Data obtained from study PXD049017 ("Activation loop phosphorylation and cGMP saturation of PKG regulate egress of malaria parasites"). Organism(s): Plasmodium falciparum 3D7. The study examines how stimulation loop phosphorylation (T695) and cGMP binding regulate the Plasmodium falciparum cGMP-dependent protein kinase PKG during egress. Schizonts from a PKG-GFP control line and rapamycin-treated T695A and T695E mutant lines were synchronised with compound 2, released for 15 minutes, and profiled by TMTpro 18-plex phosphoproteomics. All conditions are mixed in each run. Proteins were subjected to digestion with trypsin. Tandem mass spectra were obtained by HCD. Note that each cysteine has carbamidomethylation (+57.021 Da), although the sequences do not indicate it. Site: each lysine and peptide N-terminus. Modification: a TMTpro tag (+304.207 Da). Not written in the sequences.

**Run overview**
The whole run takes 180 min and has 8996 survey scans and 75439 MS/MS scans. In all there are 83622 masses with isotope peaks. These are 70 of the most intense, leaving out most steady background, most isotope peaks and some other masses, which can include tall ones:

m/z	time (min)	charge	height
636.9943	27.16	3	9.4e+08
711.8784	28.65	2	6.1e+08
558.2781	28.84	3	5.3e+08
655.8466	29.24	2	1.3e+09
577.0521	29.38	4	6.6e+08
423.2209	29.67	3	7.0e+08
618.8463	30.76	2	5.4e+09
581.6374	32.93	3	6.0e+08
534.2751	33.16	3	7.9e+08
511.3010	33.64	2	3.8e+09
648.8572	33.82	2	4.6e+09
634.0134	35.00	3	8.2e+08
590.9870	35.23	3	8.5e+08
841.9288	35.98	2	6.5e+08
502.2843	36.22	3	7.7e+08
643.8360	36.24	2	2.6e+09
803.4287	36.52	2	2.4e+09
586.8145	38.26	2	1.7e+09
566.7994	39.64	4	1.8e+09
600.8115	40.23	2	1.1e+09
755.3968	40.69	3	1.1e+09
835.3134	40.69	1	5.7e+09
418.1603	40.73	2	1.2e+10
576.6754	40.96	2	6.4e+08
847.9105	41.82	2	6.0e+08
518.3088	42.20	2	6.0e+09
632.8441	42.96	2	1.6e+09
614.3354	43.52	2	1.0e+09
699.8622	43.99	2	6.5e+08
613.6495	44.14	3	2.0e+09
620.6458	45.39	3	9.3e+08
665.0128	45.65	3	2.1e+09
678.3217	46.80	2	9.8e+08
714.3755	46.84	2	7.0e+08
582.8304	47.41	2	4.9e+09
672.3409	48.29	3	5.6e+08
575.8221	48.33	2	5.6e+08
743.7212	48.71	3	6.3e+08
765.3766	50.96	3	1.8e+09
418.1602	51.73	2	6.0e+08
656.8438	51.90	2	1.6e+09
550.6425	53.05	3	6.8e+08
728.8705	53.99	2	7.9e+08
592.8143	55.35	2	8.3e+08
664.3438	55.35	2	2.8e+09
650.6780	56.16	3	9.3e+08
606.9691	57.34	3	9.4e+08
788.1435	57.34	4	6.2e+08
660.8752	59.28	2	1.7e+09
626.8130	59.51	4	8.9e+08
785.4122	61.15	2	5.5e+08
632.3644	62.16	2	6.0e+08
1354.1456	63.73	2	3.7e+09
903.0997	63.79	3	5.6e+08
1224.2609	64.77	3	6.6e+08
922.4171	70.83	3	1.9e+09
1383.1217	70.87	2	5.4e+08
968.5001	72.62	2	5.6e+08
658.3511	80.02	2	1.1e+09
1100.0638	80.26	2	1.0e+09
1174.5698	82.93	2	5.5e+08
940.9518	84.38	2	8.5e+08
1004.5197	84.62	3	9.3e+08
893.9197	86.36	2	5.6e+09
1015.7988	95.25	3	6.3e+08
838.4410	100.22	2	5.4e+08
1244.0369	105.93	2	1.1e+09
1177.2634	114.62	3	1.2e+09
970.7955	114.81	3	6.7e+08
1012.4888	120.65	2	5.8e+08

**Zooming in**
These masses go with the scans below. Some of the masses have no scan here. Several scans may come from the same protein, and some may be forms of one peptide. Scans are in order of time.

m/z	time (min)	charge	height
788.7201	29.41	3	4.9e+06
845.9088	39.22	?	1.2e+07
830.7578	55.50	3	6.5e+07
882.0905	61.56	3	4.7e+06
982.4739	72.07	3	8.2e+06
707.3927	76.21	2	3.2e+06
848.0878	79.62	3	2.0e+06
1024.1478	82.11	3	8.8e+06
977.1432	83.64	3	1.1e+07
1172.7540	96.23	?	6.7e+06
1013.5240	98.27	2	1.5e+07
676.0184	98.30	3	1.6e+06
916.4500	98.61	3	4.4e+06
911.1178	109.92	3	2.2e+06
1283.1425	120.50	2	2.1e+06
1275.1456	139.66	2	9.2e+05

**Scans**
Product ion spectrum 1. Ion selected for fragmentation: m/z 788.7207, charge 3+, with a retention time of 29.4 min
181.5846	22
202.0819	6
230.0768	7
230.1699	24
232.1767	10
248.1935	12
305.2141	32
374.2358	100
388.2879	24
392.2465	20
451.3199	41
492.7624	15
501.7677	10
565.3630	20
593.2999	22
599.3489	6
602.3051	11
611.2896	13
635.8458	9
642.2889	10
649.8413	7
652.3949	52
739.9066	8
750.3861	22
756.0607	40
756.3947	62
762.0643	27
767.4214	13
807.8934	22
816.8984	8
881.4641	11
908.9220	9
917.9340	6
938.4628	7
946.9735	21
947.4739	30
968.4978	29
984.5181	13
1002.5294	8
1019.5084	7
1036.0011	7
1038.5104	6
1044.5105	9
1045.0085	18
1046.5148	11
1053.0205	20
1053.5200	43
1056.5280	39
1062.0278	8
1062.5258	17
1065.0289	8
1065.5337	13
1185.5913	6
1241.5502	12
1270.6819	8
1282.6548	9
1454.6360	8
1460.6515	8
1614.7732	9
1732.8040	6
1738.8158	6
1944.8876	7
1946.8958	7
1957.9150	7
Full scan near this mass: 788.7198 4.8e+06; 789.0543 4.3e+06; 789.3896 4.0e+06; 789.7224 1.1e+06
Interpretation: S[Phospho]PQRNDSNISNDSNK (confidence 0.98)
Protein: Protein kinase domain-containing protein (PF3D7_1112100, Q8IIP2)
Peak labels: 305.2141 -> tag ion, 451.3199 -> y1, 492.7624 -> b6-H3PO4++, 565.3630 -> y2, 593.2999 -> b8-H3PO4++, 599.3489 -> b3-H3PO4, 611.2896 -> internal-PQRND, 642.2889 -> b8++, 649.8413 -> b9-H3PO4++, 652.3949 -> y3, 756.0607 -> p-H3PO4+++, 756.3947 -> p-H3PO4+++ iso1, 767.4214 -> y4, 807.8934 -> b12-H3PO4++, 881.4641 -> y5, 938.4628 -> y14-NH3++, 946.9735 -> y14++, 947.4739 -> y14++ iso1, 968.4978 -> y6, 984.5181 -> b6-H3PO4, 1185.5913 -> b8-H3PO4, 1282.6548 -> y9, 1614.7732 -> b12-H3PO4

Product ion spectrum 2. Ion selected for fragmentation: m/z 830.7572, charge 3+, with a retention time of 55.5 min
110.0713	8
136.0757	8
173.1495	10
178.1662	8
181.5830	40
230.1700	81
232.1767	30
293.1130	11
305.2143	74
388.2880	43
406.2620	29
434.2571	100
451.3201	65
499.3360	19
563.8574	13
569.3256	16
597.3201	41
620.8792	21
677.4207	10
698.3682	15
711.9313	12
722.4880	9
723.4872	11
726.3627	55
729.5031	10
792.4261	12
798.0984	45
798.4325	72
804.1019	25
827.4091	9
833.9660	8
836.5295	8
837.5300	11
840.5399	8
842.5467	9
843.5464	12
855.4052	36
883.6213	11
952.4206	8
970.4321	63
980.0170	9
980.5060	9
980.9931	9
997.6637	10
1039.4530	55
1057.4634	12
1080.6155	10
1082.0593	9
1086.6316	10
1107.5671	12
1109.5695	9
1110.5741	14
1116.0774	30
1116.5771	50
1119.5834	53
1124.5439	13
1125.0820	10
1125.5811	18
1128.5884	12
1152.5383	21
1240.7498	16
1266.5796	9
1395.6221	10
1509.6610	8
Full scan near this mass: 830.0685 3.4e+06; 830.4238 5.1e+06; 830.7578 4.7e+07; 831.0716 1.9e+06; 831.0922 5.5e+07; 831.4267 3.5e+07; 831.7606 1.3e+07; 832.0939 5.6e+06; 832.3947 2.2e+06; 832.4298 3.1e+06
Interpretation: EYEEDS[Phospho]INENKK (confidence 0.99)
Protein: Protein kinase domain-containing protein (PF3D7_1112100, Q8IIP2)
Peak labels: 136.0757 -> imm. Y, 293.1130 -> internal-YE, 305.2143 -> tag ion, 406.2620 -> a1, 434.2571 -> b1, 451.3201 -> y1, 499.3360 -> y3++, 563.8574 -> y4++, 569.3256 -> a2, 597.3201 -> b2, 620.8792 -> y5++, 677.4207 -> y6++, 698.3682 -> a3, 711.9313 -> y7-H3PO4++, 726.3627 -> b3, 798.0984 -> p-H3PO4+++, 798.4325 -> p-H3PO4+++ iso1, 827.4091 -> a4, 833.9660 -> y9-H3PO4++, 855.4052 -> b4, 883.6213 -> y2, 952.4206 -> b5-H2O, 970.4321 -> b5, 980.0170 -> y11-H3PO4++, 997.6637 -> y3, 1039.4530 -> b6-H3PO4, 1152.5383 -> b7-H3PO4, 1240.7498 -> y5, 1266.5796 -> b8-H3PO4, 1395.6221 -> b9-H3PO4, 1509.6610 -> b10-H3PO4

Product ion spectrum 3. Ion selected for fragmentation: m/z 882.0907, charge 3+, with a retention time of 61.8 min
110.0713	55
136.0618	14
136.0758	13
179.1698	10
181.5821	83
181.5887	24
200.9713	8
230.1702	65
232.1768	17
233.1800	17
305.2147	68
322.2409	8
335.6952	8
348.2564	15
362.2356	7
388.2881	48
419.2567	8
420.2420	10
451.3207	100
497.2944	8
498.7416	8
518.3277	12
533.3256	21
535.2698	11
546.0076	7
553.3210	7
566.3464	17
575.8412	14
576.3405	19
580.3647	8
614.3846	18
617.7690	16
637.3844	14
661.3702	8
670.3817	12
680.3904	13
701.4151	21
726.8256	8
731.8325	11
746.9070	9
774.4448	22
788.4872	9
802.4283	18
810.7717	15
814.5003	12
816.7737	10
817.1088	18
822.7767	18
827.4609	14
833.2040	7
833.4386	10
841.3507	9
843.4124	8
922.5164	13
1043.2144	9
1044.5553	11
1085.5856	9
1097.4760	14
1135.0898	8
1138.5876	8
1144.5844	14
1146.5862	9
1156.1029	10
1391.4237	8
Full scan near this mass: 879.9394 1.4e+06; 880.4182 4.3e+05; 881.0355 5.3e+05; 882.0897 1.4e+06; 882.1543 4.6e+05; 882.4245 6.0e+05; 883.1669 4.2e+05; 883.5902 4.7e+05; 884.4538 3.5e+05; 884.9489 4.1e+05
Interpretation: IDHNNDNNNNMDDISYK (confidence 0.85)
Protein: NAD(+) kinase (PF3D7_0913300, Q8I319)
Peak labels: 110.0713 -> imm. H, 136.0758 -> imm. Y, 305.2147 -> tag ion, 335.6952 -> b3++, 451.3207 -> y1, 498.7416 -> b6-NH3++, 533.3256 -> b2, 614.3846 -> y2, 670.3817 -> b3, 701.4151 -> y3, 726.8256 -> b10-NH3++, 814.5003 -> y4, 1044.5553 -> y6, 1097.4760 -> b16++

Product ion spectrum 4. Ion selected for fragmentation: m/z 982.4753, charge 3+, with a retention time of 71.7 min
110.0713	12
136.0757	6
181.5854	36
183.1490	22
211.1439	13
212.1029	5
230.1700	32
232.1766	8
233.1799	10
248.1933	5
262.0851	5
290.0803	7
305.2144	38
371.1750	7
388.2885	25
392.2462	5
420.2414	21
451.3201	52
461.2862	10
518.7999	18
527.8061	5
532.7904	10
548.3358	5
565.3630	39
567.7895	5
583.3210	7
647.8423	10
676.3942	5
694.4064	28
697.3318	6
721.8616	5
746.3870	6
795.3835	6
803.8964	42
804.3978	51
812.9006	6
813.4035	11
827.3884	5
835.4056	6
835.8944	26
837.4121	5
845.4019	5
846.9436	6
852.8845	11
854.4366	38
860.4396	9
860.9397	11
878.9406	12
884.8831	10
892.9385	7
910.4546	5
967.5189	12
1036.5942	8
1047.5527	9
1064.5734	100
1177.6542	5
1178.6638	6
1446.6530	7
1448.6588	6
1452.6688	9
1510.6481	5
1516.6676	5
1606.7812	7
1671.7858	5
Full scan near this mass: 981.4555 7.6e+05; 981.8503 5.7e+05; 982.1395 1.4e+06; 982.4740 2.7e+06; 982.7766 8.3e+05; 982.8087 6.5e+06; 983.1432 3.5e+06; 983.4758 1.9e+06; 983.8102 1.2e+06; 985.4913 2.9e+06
Interpretation: DKS[Phospho]DEEM[Oxidation]NDIPLCENK (confidence 0.99)
Protein: Protein kinase domain-containing protein (PF3D7_1112100, Q8IIP2)
Peak labels: 183.1490 -> internal-IP-CO, 211.1439 -> internal-IP, 262.0851 -> internal-M[Oxidation]N, 290.0803 -> internal-CE, 305.2144 -> tag ion, 371.1750 -> internal-PLC, 392.2462 -> a1, 420.2414 -> b1, 451.3201 -> y1, 461.2862 -> b3-H3PO4++, 518.7999 -> b4-H3PO4++, 532.7904 -> y6++, 548.3358 -> y2-NH3, 565.3630 -> y2, 567.7895 -> b4++, 583.3210 -> b5-H3PO4++, 647.8423 -> b6-H3PO4++, 676.3942 -> y3-H2O, 694.4064 -> y3, 835.8944 -> b9-H3PO4++, 837.4121 -> y4-NH3, 854.4366 -> y4, 884.8831 -> b9++, 967.5189 -> y5, 1036.5942 -> b4-H3PO4, 1047.5527 -> y6-NH3, 1064.5734 -> y6, 1177.6542 -> y7, 1178.6638 -> y7 iso1

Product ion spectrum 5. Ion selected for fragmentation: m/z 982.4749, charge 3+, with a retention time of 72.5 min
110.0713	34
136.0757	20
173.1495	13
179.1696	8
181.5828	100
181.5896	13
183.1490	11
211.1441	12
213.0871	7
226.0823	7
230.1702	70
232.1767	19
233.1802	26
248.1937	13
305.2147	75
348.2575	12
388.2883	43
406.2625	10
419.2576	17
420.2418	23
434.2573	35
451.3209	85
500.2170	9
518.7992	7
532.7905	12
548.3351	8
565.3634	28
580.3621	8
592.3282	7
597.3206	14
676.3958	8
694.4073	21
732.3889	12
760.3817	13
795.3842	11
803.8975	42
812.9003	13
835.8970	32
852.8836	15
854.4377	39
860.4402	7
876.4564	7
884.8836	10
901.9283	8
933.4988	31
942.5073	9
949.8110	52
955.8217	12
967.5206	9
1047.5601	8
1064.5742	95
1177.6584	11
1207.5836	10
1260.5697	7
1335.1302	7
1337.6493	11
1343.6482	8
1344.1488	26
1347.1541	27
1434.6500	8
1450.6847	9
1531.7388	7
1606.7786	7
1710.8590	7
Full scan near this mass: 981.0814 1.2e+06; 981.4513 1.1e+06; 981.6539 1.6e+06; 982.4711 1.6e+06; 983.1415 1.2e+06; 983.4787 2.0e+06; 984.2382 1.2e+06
Same precursor as scan 4. The peaks in common include scan 4's y1, y2, y3, y4, y5, y6, y6++ and y7.
Interpretation: DKS[Phospho]DEEM[Oxidation]NDIPLCENK (confidence 0.99)
Protein: Protein kinase domain-containing protein (PF3D7_1112100, Q8IIP2)
Peak labels: 305.2147 -> tag ion, 420.2418 -> b1, 451.3209 -> y1, 500.2170 -> internal-PLCE, 518.7992 -> b4-H3PO4++, 532.7905 -> y6++, 548.3351 -> y2-NH3, 565.3634 -> y2, 676.3958 -> y3-H2O, 694.4073 -> y3, 835.8970 -> b9-H3PO4++, 854.4377 -> y4, 884.8836 -> b9++, 949.8110 -> p-H3PO4+++, 967.5206 -> y5, 1064.5742 -> y6, 1177.6584 -> y7

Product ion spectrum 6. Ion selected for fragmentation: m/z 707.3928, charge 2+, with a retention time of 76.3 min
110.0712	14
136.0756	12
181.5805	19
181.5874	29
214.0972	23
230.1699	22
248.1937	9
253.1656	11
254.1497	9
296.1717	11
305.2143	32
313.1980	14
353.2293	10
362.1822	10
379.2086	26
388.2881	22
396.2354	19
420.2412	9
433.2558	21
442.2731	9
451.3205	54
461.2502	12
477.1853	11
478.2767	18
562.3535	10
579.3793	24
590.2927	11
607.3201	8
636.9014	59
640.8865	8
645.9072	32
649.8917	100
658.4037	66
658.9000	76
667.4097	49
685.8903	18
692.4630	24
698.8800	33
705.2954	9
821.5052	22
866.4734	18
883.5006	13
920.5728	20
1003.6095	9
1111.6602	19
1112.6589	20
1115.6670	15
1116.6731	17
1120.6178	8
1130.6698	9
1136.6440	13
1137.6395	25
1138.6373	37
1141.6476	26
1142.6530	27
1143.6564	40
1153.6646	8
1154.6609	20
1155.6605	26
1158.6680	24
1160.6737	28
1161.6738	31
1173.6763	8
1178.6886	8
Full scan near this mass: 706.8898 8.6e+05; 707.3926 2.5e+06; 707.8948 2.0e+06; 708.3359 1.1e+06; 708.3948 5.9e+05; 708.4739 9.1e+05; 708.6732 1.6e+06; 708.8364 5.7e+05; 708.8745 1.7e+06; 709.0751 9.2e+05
Interpretation: no reliable match

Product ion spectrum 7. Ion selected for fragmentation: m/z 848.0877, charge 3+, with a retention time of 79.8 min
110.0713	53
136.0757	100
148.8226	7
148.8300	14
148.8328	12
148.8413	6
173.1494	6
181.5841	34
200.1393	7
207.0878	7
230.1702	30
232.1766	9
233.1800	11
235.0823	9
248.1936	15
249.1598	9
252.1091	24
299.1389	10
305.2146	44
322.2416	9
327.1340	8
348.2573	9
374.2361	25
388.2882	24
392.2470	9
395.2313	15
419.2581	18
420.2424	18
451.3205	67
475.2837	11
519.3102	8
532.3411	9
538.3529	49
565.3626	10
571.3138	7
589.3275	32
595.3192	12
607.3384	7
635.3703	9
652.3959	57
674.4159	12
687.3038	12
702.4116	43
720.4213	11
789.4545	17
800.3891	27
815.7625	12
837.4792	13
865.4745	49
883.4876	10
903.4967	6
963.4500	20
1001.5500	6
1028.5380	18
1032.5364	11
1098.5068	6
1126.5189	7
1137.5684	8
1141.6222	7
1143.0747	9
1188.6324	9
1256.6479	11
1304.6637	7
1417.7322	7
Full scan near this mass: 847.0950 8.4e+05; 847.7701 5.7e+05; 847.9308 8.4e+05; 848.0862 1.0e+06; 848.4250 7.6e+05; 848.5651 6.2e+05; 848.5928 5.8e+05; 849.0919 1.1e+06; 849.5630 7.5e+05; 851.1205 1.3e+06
Interpretation: ST[Phospho]NLYYIDGVENHNSK (confidence 0.55) or S[Phospho]TNLYYIDGVENHNSK (confidence 0.40)
These differ only in where the modification sits.
Protein: Protein kinase domain-containing protein (PF3D7_1112100, Q8IIP2)
Peak labels (best match): 110.0713 -> imm. H, 136.0757 -> imm. Y, 252.1091 -> internal-NH, 299.1389 -> internal-YY-CO, 305.2146 -> tag ion, 327.1340 -> internal-YY, 392.2470 -> b1, 395.2313 -> y4++, 451.3205 -> y1, 475.2837 -> b2-H3PO4, 538.3529 -> y2, 589.3275 -> b3-H3PO4, 635.3703 -> y3-NH3, 652.3959 -> y3, 687.3038 -> b3, 702.4116 -> b4-H3PO4, 789.4545 -> y4, 800.3891 -> b4, 865.4745 -> b5-H3PO4, 903.4967 -> y5, 963.4500 -> b5, 1028.5380 -> b6-H3PO4, 1032.5364 -> y6, 1126.5189 -> b6, 1141.6222 -> b7-H3PO4, 1188.6324 -> y8, 1256.6479 -> b8-H3PO4

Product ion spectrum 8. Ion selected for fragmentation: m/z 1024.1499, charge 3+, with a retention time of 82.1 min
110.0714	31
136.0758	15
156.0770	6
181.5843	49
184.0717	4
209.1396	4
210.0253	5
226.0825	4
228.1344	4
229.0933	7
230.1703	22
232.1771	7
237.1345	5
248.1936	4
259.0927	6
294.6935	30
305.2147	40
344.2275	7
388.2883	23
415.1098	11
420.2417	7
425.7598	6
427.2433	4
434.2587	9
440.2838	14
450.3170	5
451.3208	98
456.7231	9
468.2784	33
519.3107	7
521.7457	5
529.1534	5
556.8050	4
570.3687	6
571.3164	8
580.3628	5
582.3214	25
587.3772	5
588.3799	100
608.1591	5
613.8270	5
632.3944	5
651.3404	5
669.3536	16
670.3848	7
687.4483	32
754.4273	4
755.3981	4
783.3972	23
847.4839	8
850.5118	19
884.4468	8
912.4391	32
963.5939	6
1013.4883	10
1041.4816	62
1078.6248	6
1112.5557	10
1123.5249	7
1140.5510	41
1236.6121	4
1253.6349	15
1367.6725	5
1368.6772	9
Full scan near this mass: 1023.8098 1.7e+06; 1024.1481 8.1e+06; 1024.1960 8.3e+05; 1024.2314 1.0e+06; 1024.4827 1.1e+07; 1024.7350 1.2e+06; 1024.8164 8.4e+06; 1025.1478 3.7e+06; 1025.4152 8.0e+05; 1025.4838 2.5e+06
Interpretation: YNSNEEVLNNNS[Phospho]DDDLYVHK (confidence 0.99)
Protein: Protein kinase domain-containing protein (PF3D7_1112100, Q8IIP2)
Peak labels: 110.0714 -> imm. H, 136.0758 -> imm. Y, 209.1396 -> internal-VH-CO, 228.1344 -> internal-LN, 229.0933 -> internal-NN, 237.1345 -> internal-VH, 259.0927 -> internal-EE, 294.6935 -> y2++, 305.2147 -> tag ion, 344.2275 -> y3++, 425.7598 -> y4++, 440.2838 -> a1, 451.3208 -> y1, 468.2784 -> b1, 570.3687 -> y2-H2O, 582.3214 -> b2, 588.3799 -> y2, 651.3404 -> b3-H2O, 669.3536 -> b3, 687.4483 -> y3, 755.3981 -> a4, 783.3972 -> b4, 850.5118 -> y4, 884.4468 -> a5, 912.4391 -> b5, 963.5939 -> y5, 1013.4883 -> a6, 1041.4816 -> b6, 1078.6248 -> y6, 1112.5557 -> a7, 1123.5249 -> b7-NH3, 1140.5510 -> b7, 1236.6121 -> b8-NH3, 1253.6349 -> b8, 1367.6725 -> b9

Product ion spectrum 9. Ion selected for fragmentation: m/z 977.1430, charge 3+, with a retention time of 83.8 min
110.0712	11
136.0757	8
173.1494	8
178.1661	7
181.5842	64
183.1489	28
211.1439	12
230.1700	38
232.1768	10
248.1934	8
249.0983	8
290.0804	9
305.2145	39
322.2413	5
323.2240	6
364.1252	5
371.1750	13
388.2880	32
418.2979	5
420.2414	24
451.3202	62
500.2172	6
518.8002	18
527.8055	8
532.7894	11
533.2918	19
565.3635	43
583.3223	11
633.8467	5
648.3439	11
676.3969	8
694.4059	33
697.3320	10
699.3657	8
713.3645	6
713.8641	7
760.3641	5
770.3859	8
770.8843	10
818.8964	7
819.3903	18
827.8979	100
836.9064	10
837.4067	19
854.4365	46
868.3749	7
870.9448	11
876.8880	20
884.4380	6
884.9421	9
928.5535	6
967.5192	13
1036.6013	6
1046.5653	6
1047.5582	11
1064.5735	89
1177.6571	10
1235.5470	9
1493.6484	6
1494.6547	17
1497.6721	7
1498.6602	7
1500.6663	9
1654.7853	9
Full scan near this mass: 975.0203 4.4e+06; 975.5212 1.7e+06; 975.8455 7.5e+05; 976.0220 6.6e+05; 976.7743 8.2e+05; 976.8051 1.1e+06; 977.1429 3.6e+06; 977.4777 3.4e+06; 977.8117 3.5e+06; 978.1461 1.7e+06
Compared with scan 5, the neutral mass is about 16.00 Da lighter. The peaks in common include scan 5's y1, y2, y3, y4, y5, y6, y6++ and y7. Moved by the same mass, divided by the ion's charge: that scan's b9++ to 876.8880.
Interpretation: DKS[Phospho]DEEMNDIPLCENK (confidence 0.99)
Protein: Protein kinase domain-containing protein (PF3D7_1112100, Q8IIP2)
Peak labels: 183.1489 -> internal-IP-CO, 211.1439 -> internal-IP, 290.0804 -> internal-CE, 305.2145 -> tag ion, 371.1750 -> internal-PLC, 420.2414 -> b1, 451.3202 -> y1, 500.2172 -> internal-PLCE, 518.8002 -> b4-H3PO4++, 532.7894 -> y6++, 565.3635 -> y2, 583.3223 -> b5-H3PO4++, 676.3969 -> y3-H2O, 694.4059 -> y3, 713.3645 -> b7-H3PO4++, 713.8641 -> b7-H3PO4++ iso1, 770.3859 -> b8-H3PO4++, 770.8843 -> b8-H3PO4++ iso1, 827.8979 -> b9-H3PO4++, 837.4067 -> y4-NH3, 854.4365 -> y4, 868.3749 -> b9-NH3++, 876.8880 -> b9++, 884.4380 -> b10-H3PO4++, 884.9421 -> b10-H3PO4++ iso1, 967.5192 -> y5, 1036.6013 -> b4-H3PO4, 1046.5653 -> y6-H2O, 1064.5735 -> y6, 1177.6571 -> y7, 1654.7853 -> b9-H3PO4

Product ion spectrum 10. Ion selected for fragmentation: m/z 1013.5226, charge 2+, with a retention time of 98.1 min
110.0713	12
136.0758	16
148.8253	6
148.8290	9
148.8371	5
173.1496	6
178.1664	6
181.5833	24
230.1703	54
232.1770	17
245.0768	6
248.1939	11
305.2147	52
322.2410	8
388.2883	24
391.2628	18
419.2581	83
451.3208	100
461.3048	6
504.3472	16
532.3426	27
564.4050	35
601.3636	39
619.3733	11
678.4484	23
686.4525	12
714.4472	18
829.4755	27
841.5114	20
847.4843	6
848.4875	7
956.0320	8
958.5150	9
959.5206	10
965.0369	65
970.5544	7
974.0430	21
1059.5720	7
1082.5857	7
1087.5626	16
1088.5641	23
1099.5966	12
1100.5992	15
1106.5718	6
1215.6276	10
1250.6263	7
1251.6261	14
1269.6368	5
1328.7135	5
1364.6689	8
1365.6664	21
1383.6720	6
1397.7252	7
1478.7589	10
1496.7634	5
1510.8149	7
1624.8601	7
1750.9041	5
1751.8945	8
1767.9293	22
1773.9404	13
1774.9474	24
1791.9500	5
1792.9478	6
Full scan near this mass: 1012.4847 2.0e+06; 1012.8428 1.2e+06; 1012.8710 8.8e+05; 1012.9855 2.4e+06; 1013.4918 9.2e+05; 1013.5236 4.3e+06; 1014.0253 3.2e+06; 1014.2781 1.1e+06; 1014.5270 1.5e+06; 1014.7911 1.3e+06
Interpretation: NIS[Phospho]IDEEYNLK (confidence 0.99)
Protein: Protein kinase domain-containing protein (PF3D7_1112100, Q8IIP2)
Peak labels: 136.0758 -> imm. Y, 245.0768 -> internal-DE, 305.2147 -> tag ion, 391.2628 -> a1, 419.2581 -> b1, 451.3208 -> y1, 504.3472 -> a2, 532.3426 -> b2, 564.4050 -> y2, 601.3636 -> b3-H3PO4, 678.4484 -> y3, 714.4472 -> b4-H3PO4, 829.4755 -> b5-H3PO4, 841.5114 -> y4, 958.5150 -> b6-H3PO4, 970.5544 -> y5, 1087.5626 -> b7-H3PO4, 1099.5966 -> y6, 1100.5992 -> y6 iso1, 1250.6263 -> b8-H3PO4, 1364.6689 -> b9-H3PO4

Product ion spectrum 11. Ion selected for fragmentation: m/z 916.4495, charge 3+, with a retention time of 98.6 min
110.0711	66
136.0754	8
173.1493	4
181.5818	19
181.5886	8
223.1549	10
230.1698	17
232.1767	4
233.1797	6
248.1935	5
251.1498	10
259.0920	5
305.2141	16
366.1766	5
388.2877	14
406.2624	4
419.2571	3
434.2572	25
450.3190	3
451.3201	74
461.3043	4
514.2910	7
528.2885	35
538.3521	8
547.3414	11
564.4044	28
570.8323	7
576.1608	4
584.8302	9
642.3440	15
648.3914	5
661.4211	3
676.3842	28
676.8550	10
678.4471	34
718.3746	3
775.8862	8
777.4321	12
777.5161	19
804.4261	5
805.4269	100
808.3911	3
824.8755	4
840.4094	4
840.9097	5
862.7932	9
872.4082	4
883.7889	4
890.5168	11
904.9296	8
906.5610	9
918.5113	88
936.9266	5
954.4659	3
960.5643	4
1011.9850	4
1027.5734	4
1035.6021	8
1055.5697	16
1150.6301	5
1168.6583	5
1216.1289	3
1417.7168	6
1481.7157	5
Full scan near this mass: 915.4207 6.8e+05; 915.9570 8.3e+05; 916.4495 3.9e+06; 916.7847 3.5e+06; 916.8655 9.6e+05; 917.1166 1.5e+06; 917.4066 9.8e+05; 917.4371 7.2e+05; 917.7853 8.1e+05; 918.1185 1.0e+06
Interpretation: ELEEIHIDS[Phospho]M[Oxidation]DEEVNIK (confidence 0.99)
Protein: Protein kinase domain-containing protein (PF3D7_1112100, Q8IIP2)
Peak labels: 110.0711 -> imm. H, 223.1549 -> internal-IH-CO, 251.1498 -> internal-IH, 259.0920 -> internal-EE, 305.2141 -> tag ion, 366.1766 -> internal-HID, 406.2624 -> a1, 434.2572 -> b1, 451.3201 -> y1, 528.2885 -> b6++, 547.3414 -> b2, 564.4044 -> y2, 584.8302 -> b7++, 642.3440 -> b8++, 648.3914 -> a3, 661.4211 -> y3-NH3, 676.3842 -> b3, 676.8550 -> b9-H3PO4++, 678.4471 -> y3, 777.4321 -> a4, 777.5161 -> y4, 805.4269 -> b4, 872.4082 -> b12-H3PO4++, 883.7889 -> p-H3PO4+++, 890.5168 -> a5, 906.5610 -> y5, 918.5113 -> b5, 936.9266 -> b13-H3PO4++, 1027.5734 -> a6, 1035.6021 -> y6, 1055.5697 -> b6, 1150.6301 -> y7, 1168.6583 -> b7, 1481.7157 -> y10-H3PO4

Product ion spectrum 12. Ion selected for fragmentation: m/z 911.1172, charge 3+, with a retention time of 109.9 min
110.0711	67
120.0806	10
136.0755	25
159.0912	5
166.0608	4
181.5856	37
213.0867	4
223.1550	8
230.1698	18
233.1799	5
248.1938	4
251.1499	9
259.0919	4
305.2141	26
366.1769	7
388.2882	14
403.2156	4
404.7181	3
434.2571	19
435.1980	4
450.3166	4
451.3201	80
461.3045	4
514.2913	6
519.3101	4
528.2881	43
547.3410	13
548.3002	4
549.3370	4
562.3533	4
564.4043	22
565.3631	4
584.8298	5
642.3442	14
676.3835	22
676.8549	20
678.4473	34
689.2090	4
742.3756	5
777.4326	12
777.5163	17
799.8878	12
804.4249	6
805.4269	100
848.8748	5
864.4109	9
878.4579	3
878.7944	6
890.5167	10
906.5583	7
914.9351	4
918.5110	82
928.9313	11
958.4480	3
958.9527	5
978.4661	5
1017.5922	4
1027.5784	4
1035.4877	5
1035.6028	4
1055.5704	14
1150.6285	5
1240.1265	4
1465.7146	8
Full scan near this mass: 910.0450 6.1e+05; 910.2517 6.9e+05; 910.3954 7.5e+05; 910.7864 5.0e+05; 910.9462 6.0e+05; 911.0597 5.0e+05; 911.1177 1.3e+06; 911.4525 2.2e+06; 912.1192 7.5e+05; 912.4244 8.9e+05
Against scan 11, this peptide measures about 16.00 Da lighter. Recurring here: that scan's b8++, y1, y2, y3, y4, y5, y6 and y7.
Interpretation: ELEEIHIDS[Phospho]MDEEVNIK (confidence 0.99)
Protein: Protein kinase domain-containing protein (PF3D7_1112100, Q8IIP2)
Peak labels: 110.0711 -> imm. H, 223.1550 -> internal-IH-CO, 251.1499 -> internal-IH, 259.0919 -> internal-EE, 305.2141 -> tag ion, 366.1769 -> internal-HID, 434.2571 -> b1, 451.3201 -> y1, 528.2881 -> b6++, 547.3410 -> b2, 564.4043 -> y2, 584.8298 -> b7++, 642.3442 -> b8++, 676.3835 -> b3, 676.8549 -> b9-H3PO4++, 678.4473 -> y3, 742.3756 -> b10-H3PO4++, 777.4326 -> a4, 777.5163 -> y4, 799.8878 -> b11-H3PO4++, 805.4269 -> b4, 848.8748 -> b11++, 864.4109 -> b12-H3PO4++, 878.4579 -> p-H3PO4+++, 878.7944 -> p-H3PO4+++ iso1, 890.5167 -> a5, 906.5583 -> y5, 918.5110 -> b5, 928.9313 -> b13-H3PO4++, 978.4661 -> b14-H3PO4++, 1017.5922 -> y6-H2O, 1027.5784 -> a6, 1035.4877 -> b15-H3PO4++, 1035.6028 -> y6, 1055.5704 -> b6, 1150.6285 -> y7, 1465.7146 -> y10-H3PO4

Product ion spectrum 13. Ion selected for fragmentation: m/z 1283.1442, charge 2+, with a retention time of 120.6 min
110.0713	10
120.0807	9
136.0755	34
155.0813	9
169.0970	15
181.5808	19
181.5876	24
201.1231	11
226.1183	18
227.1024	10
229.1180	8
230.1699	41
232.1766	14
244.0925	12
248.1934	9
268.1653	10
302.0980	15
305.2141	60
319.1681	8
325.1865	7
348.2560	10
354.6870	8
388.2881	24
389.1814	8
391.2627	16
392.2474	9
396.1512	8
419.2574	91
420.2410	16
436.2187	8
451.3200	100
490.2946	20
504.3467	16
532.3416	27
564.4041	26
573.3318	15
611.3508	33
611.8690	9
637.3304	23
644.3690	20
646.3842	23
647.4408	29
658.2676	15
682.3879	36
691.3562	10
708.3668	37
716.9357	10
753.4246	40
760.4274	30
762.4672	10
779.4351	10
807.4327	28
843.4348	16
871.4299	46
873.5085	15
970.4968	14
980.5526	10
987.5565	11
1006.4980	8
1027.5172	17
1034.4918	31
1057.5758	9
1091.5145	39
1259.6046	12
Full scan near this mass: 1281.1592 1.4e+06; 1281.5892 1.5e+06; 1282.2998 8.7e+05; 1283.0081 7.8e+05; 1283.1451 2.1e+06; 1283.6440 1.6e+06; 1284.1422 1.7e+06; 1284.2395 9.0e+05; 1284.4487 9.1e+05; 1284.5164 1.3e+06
Interpretation: NINNLNS[Phospho]LDDLEDM[Oxidation]IK (confidence 0.99)
Protein: Protein kinase domain-containing protein (PF3D7_1112100, Q8IIP2)
Peak labels: 305.2141 -> tag ion, 391.2627 -> a1, 419.2574 -> b1, 451.3200 -> y1, 504.3467 -> a2, 532.3416 -> b2, 564.4041 -> y2, 646.3842 -> b3, 647.4408 -> y3-CH4SO, 760.4274 -> b4, 762.4672 -> y4-CH4SO, 873.5085 -> b5, 987.5565 -> b6

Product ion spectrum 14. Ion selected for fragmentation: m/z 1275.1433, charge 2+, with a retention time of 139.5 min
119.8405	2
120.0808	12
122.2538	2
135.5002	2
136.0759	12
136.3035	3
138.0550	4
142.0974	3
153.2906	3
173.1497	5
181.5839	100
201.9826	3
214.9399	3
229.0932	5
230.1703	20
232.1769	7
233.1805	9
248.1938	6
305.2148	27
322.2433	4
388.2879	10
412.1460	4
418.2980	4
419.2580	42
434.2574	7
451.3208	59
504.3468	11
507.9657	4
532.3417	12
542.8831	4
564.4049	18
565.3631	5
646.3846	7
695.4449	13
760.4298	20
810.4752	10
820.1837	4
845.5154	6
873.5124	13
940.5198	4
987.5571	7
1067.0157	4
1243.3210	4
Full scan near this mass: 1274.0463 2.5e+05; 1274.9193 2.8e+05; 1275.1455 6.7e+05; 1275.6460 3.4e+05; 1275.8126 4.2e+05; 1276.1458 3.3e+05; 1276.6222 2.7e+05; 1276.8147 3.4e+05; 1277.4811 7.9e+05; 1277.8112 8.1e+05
Relative to scan 13, this peptide measures about 16.00 Da lighter. Shared peaks include scan 13's b1, b2, b3, b4, b5, b6, y1 and y2.
Interpretation: NINNLNS[Phospho]LDDLEDMIK (confidence 0.99)
Protein: Protein kinase domain-containing protein (PF3D7_1112100, Q8IIP2)
Peak labels: 229.0932 -> internal-NN, 305.2148 -> tag ion, 419.2580 -> b1, 451.3208 -> y1, 504.3468 -> a2, 532.3417 -> b2, 564.4049 -> y2, 646.3846 -> b3, 695.4449 -> y3, 760.4298 -> b4, 810.4752 -> y4, 845.5154 -> a5, 873.5124 -> b5, 987.5571 -> b6

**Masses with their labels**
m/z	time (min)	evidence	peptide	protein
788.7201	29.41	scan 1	S[Phospho]PQRNDSNISNDSNK	Protein kinase domain-containing protein (Q8IIP2)
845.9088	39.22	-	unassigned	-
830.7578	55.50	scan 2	EYEEDS[Phospho]INENKK	Protein kinase domain-containing protein (Q8IIP2)
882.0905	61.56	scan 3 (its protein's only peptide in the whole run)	IDHNNDNNNNMDDISYK	NAD(+) kinase (Q8I319) (rests on one peptide)
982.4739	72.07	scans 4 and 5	DKS[Phospho]DEEM[Oxidation]NDIPLCENK	Protein kinase domain-containing protein (Q8IIP2)
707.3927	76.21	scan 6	unassigned	-
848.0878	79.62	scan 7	ST[Phospho]NLYYIDGVENHNSK (site uncertain)	Protein kinase domain-containing protein (Q8IIP2)
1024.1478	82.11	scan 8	YNSNEEVLNNNS[Phospho]DDDLYVHK	Protein kinase domain-containing protein (Q8IIP2)
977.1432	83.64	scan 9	DKS[Phospho]DEEMNDIPLCENK	Protein kinase domain-containing protein (Q8IIP2)
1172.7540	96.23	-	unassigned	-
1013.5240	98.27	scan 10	NIS[Phospho]IDEEYNLK	Protein kinase domain-containing protein (Q8IIP2)
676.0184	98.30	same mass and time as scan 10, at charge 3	NIS[Phospho]IDEEYNLK	Protein kinase domain-containing protein (Q8IIP2)
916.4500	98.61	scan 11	ELEEIHIDS[Phospho]M[Oxidation]DEEVNIK	Protein kinase domain-containing protein (Q8IIP2)
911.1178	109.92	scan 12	ELEEIHIDS[Phospho]MDEEVNIK	Protein kinase domain-containing protein (Q8IIP2)
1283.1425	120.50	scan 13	NINNLNS[Phospho]LDDLEDM[Oxidation]IK	Protein kinase domain-containing protein (Q8IIP2)
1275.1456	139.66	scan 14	NINNLNS[Phospho]LDDLEDMIK	Protein kinase domain-containing protein (Q8IIP2)

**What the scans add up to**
- Scans 1, 2, 4, 5, 7, 8, 9, 10, 11, 12, 13 and 14: 8 peptides of Protein kinase domain-containing protein (PF3D7_1112100, Q8IIP2). These scans cover residues 207-222, 1168-1190, 1266-1282, 2039-2054, 2157-2176, 2199-2213 and 2232-2247 of its 2460 residues.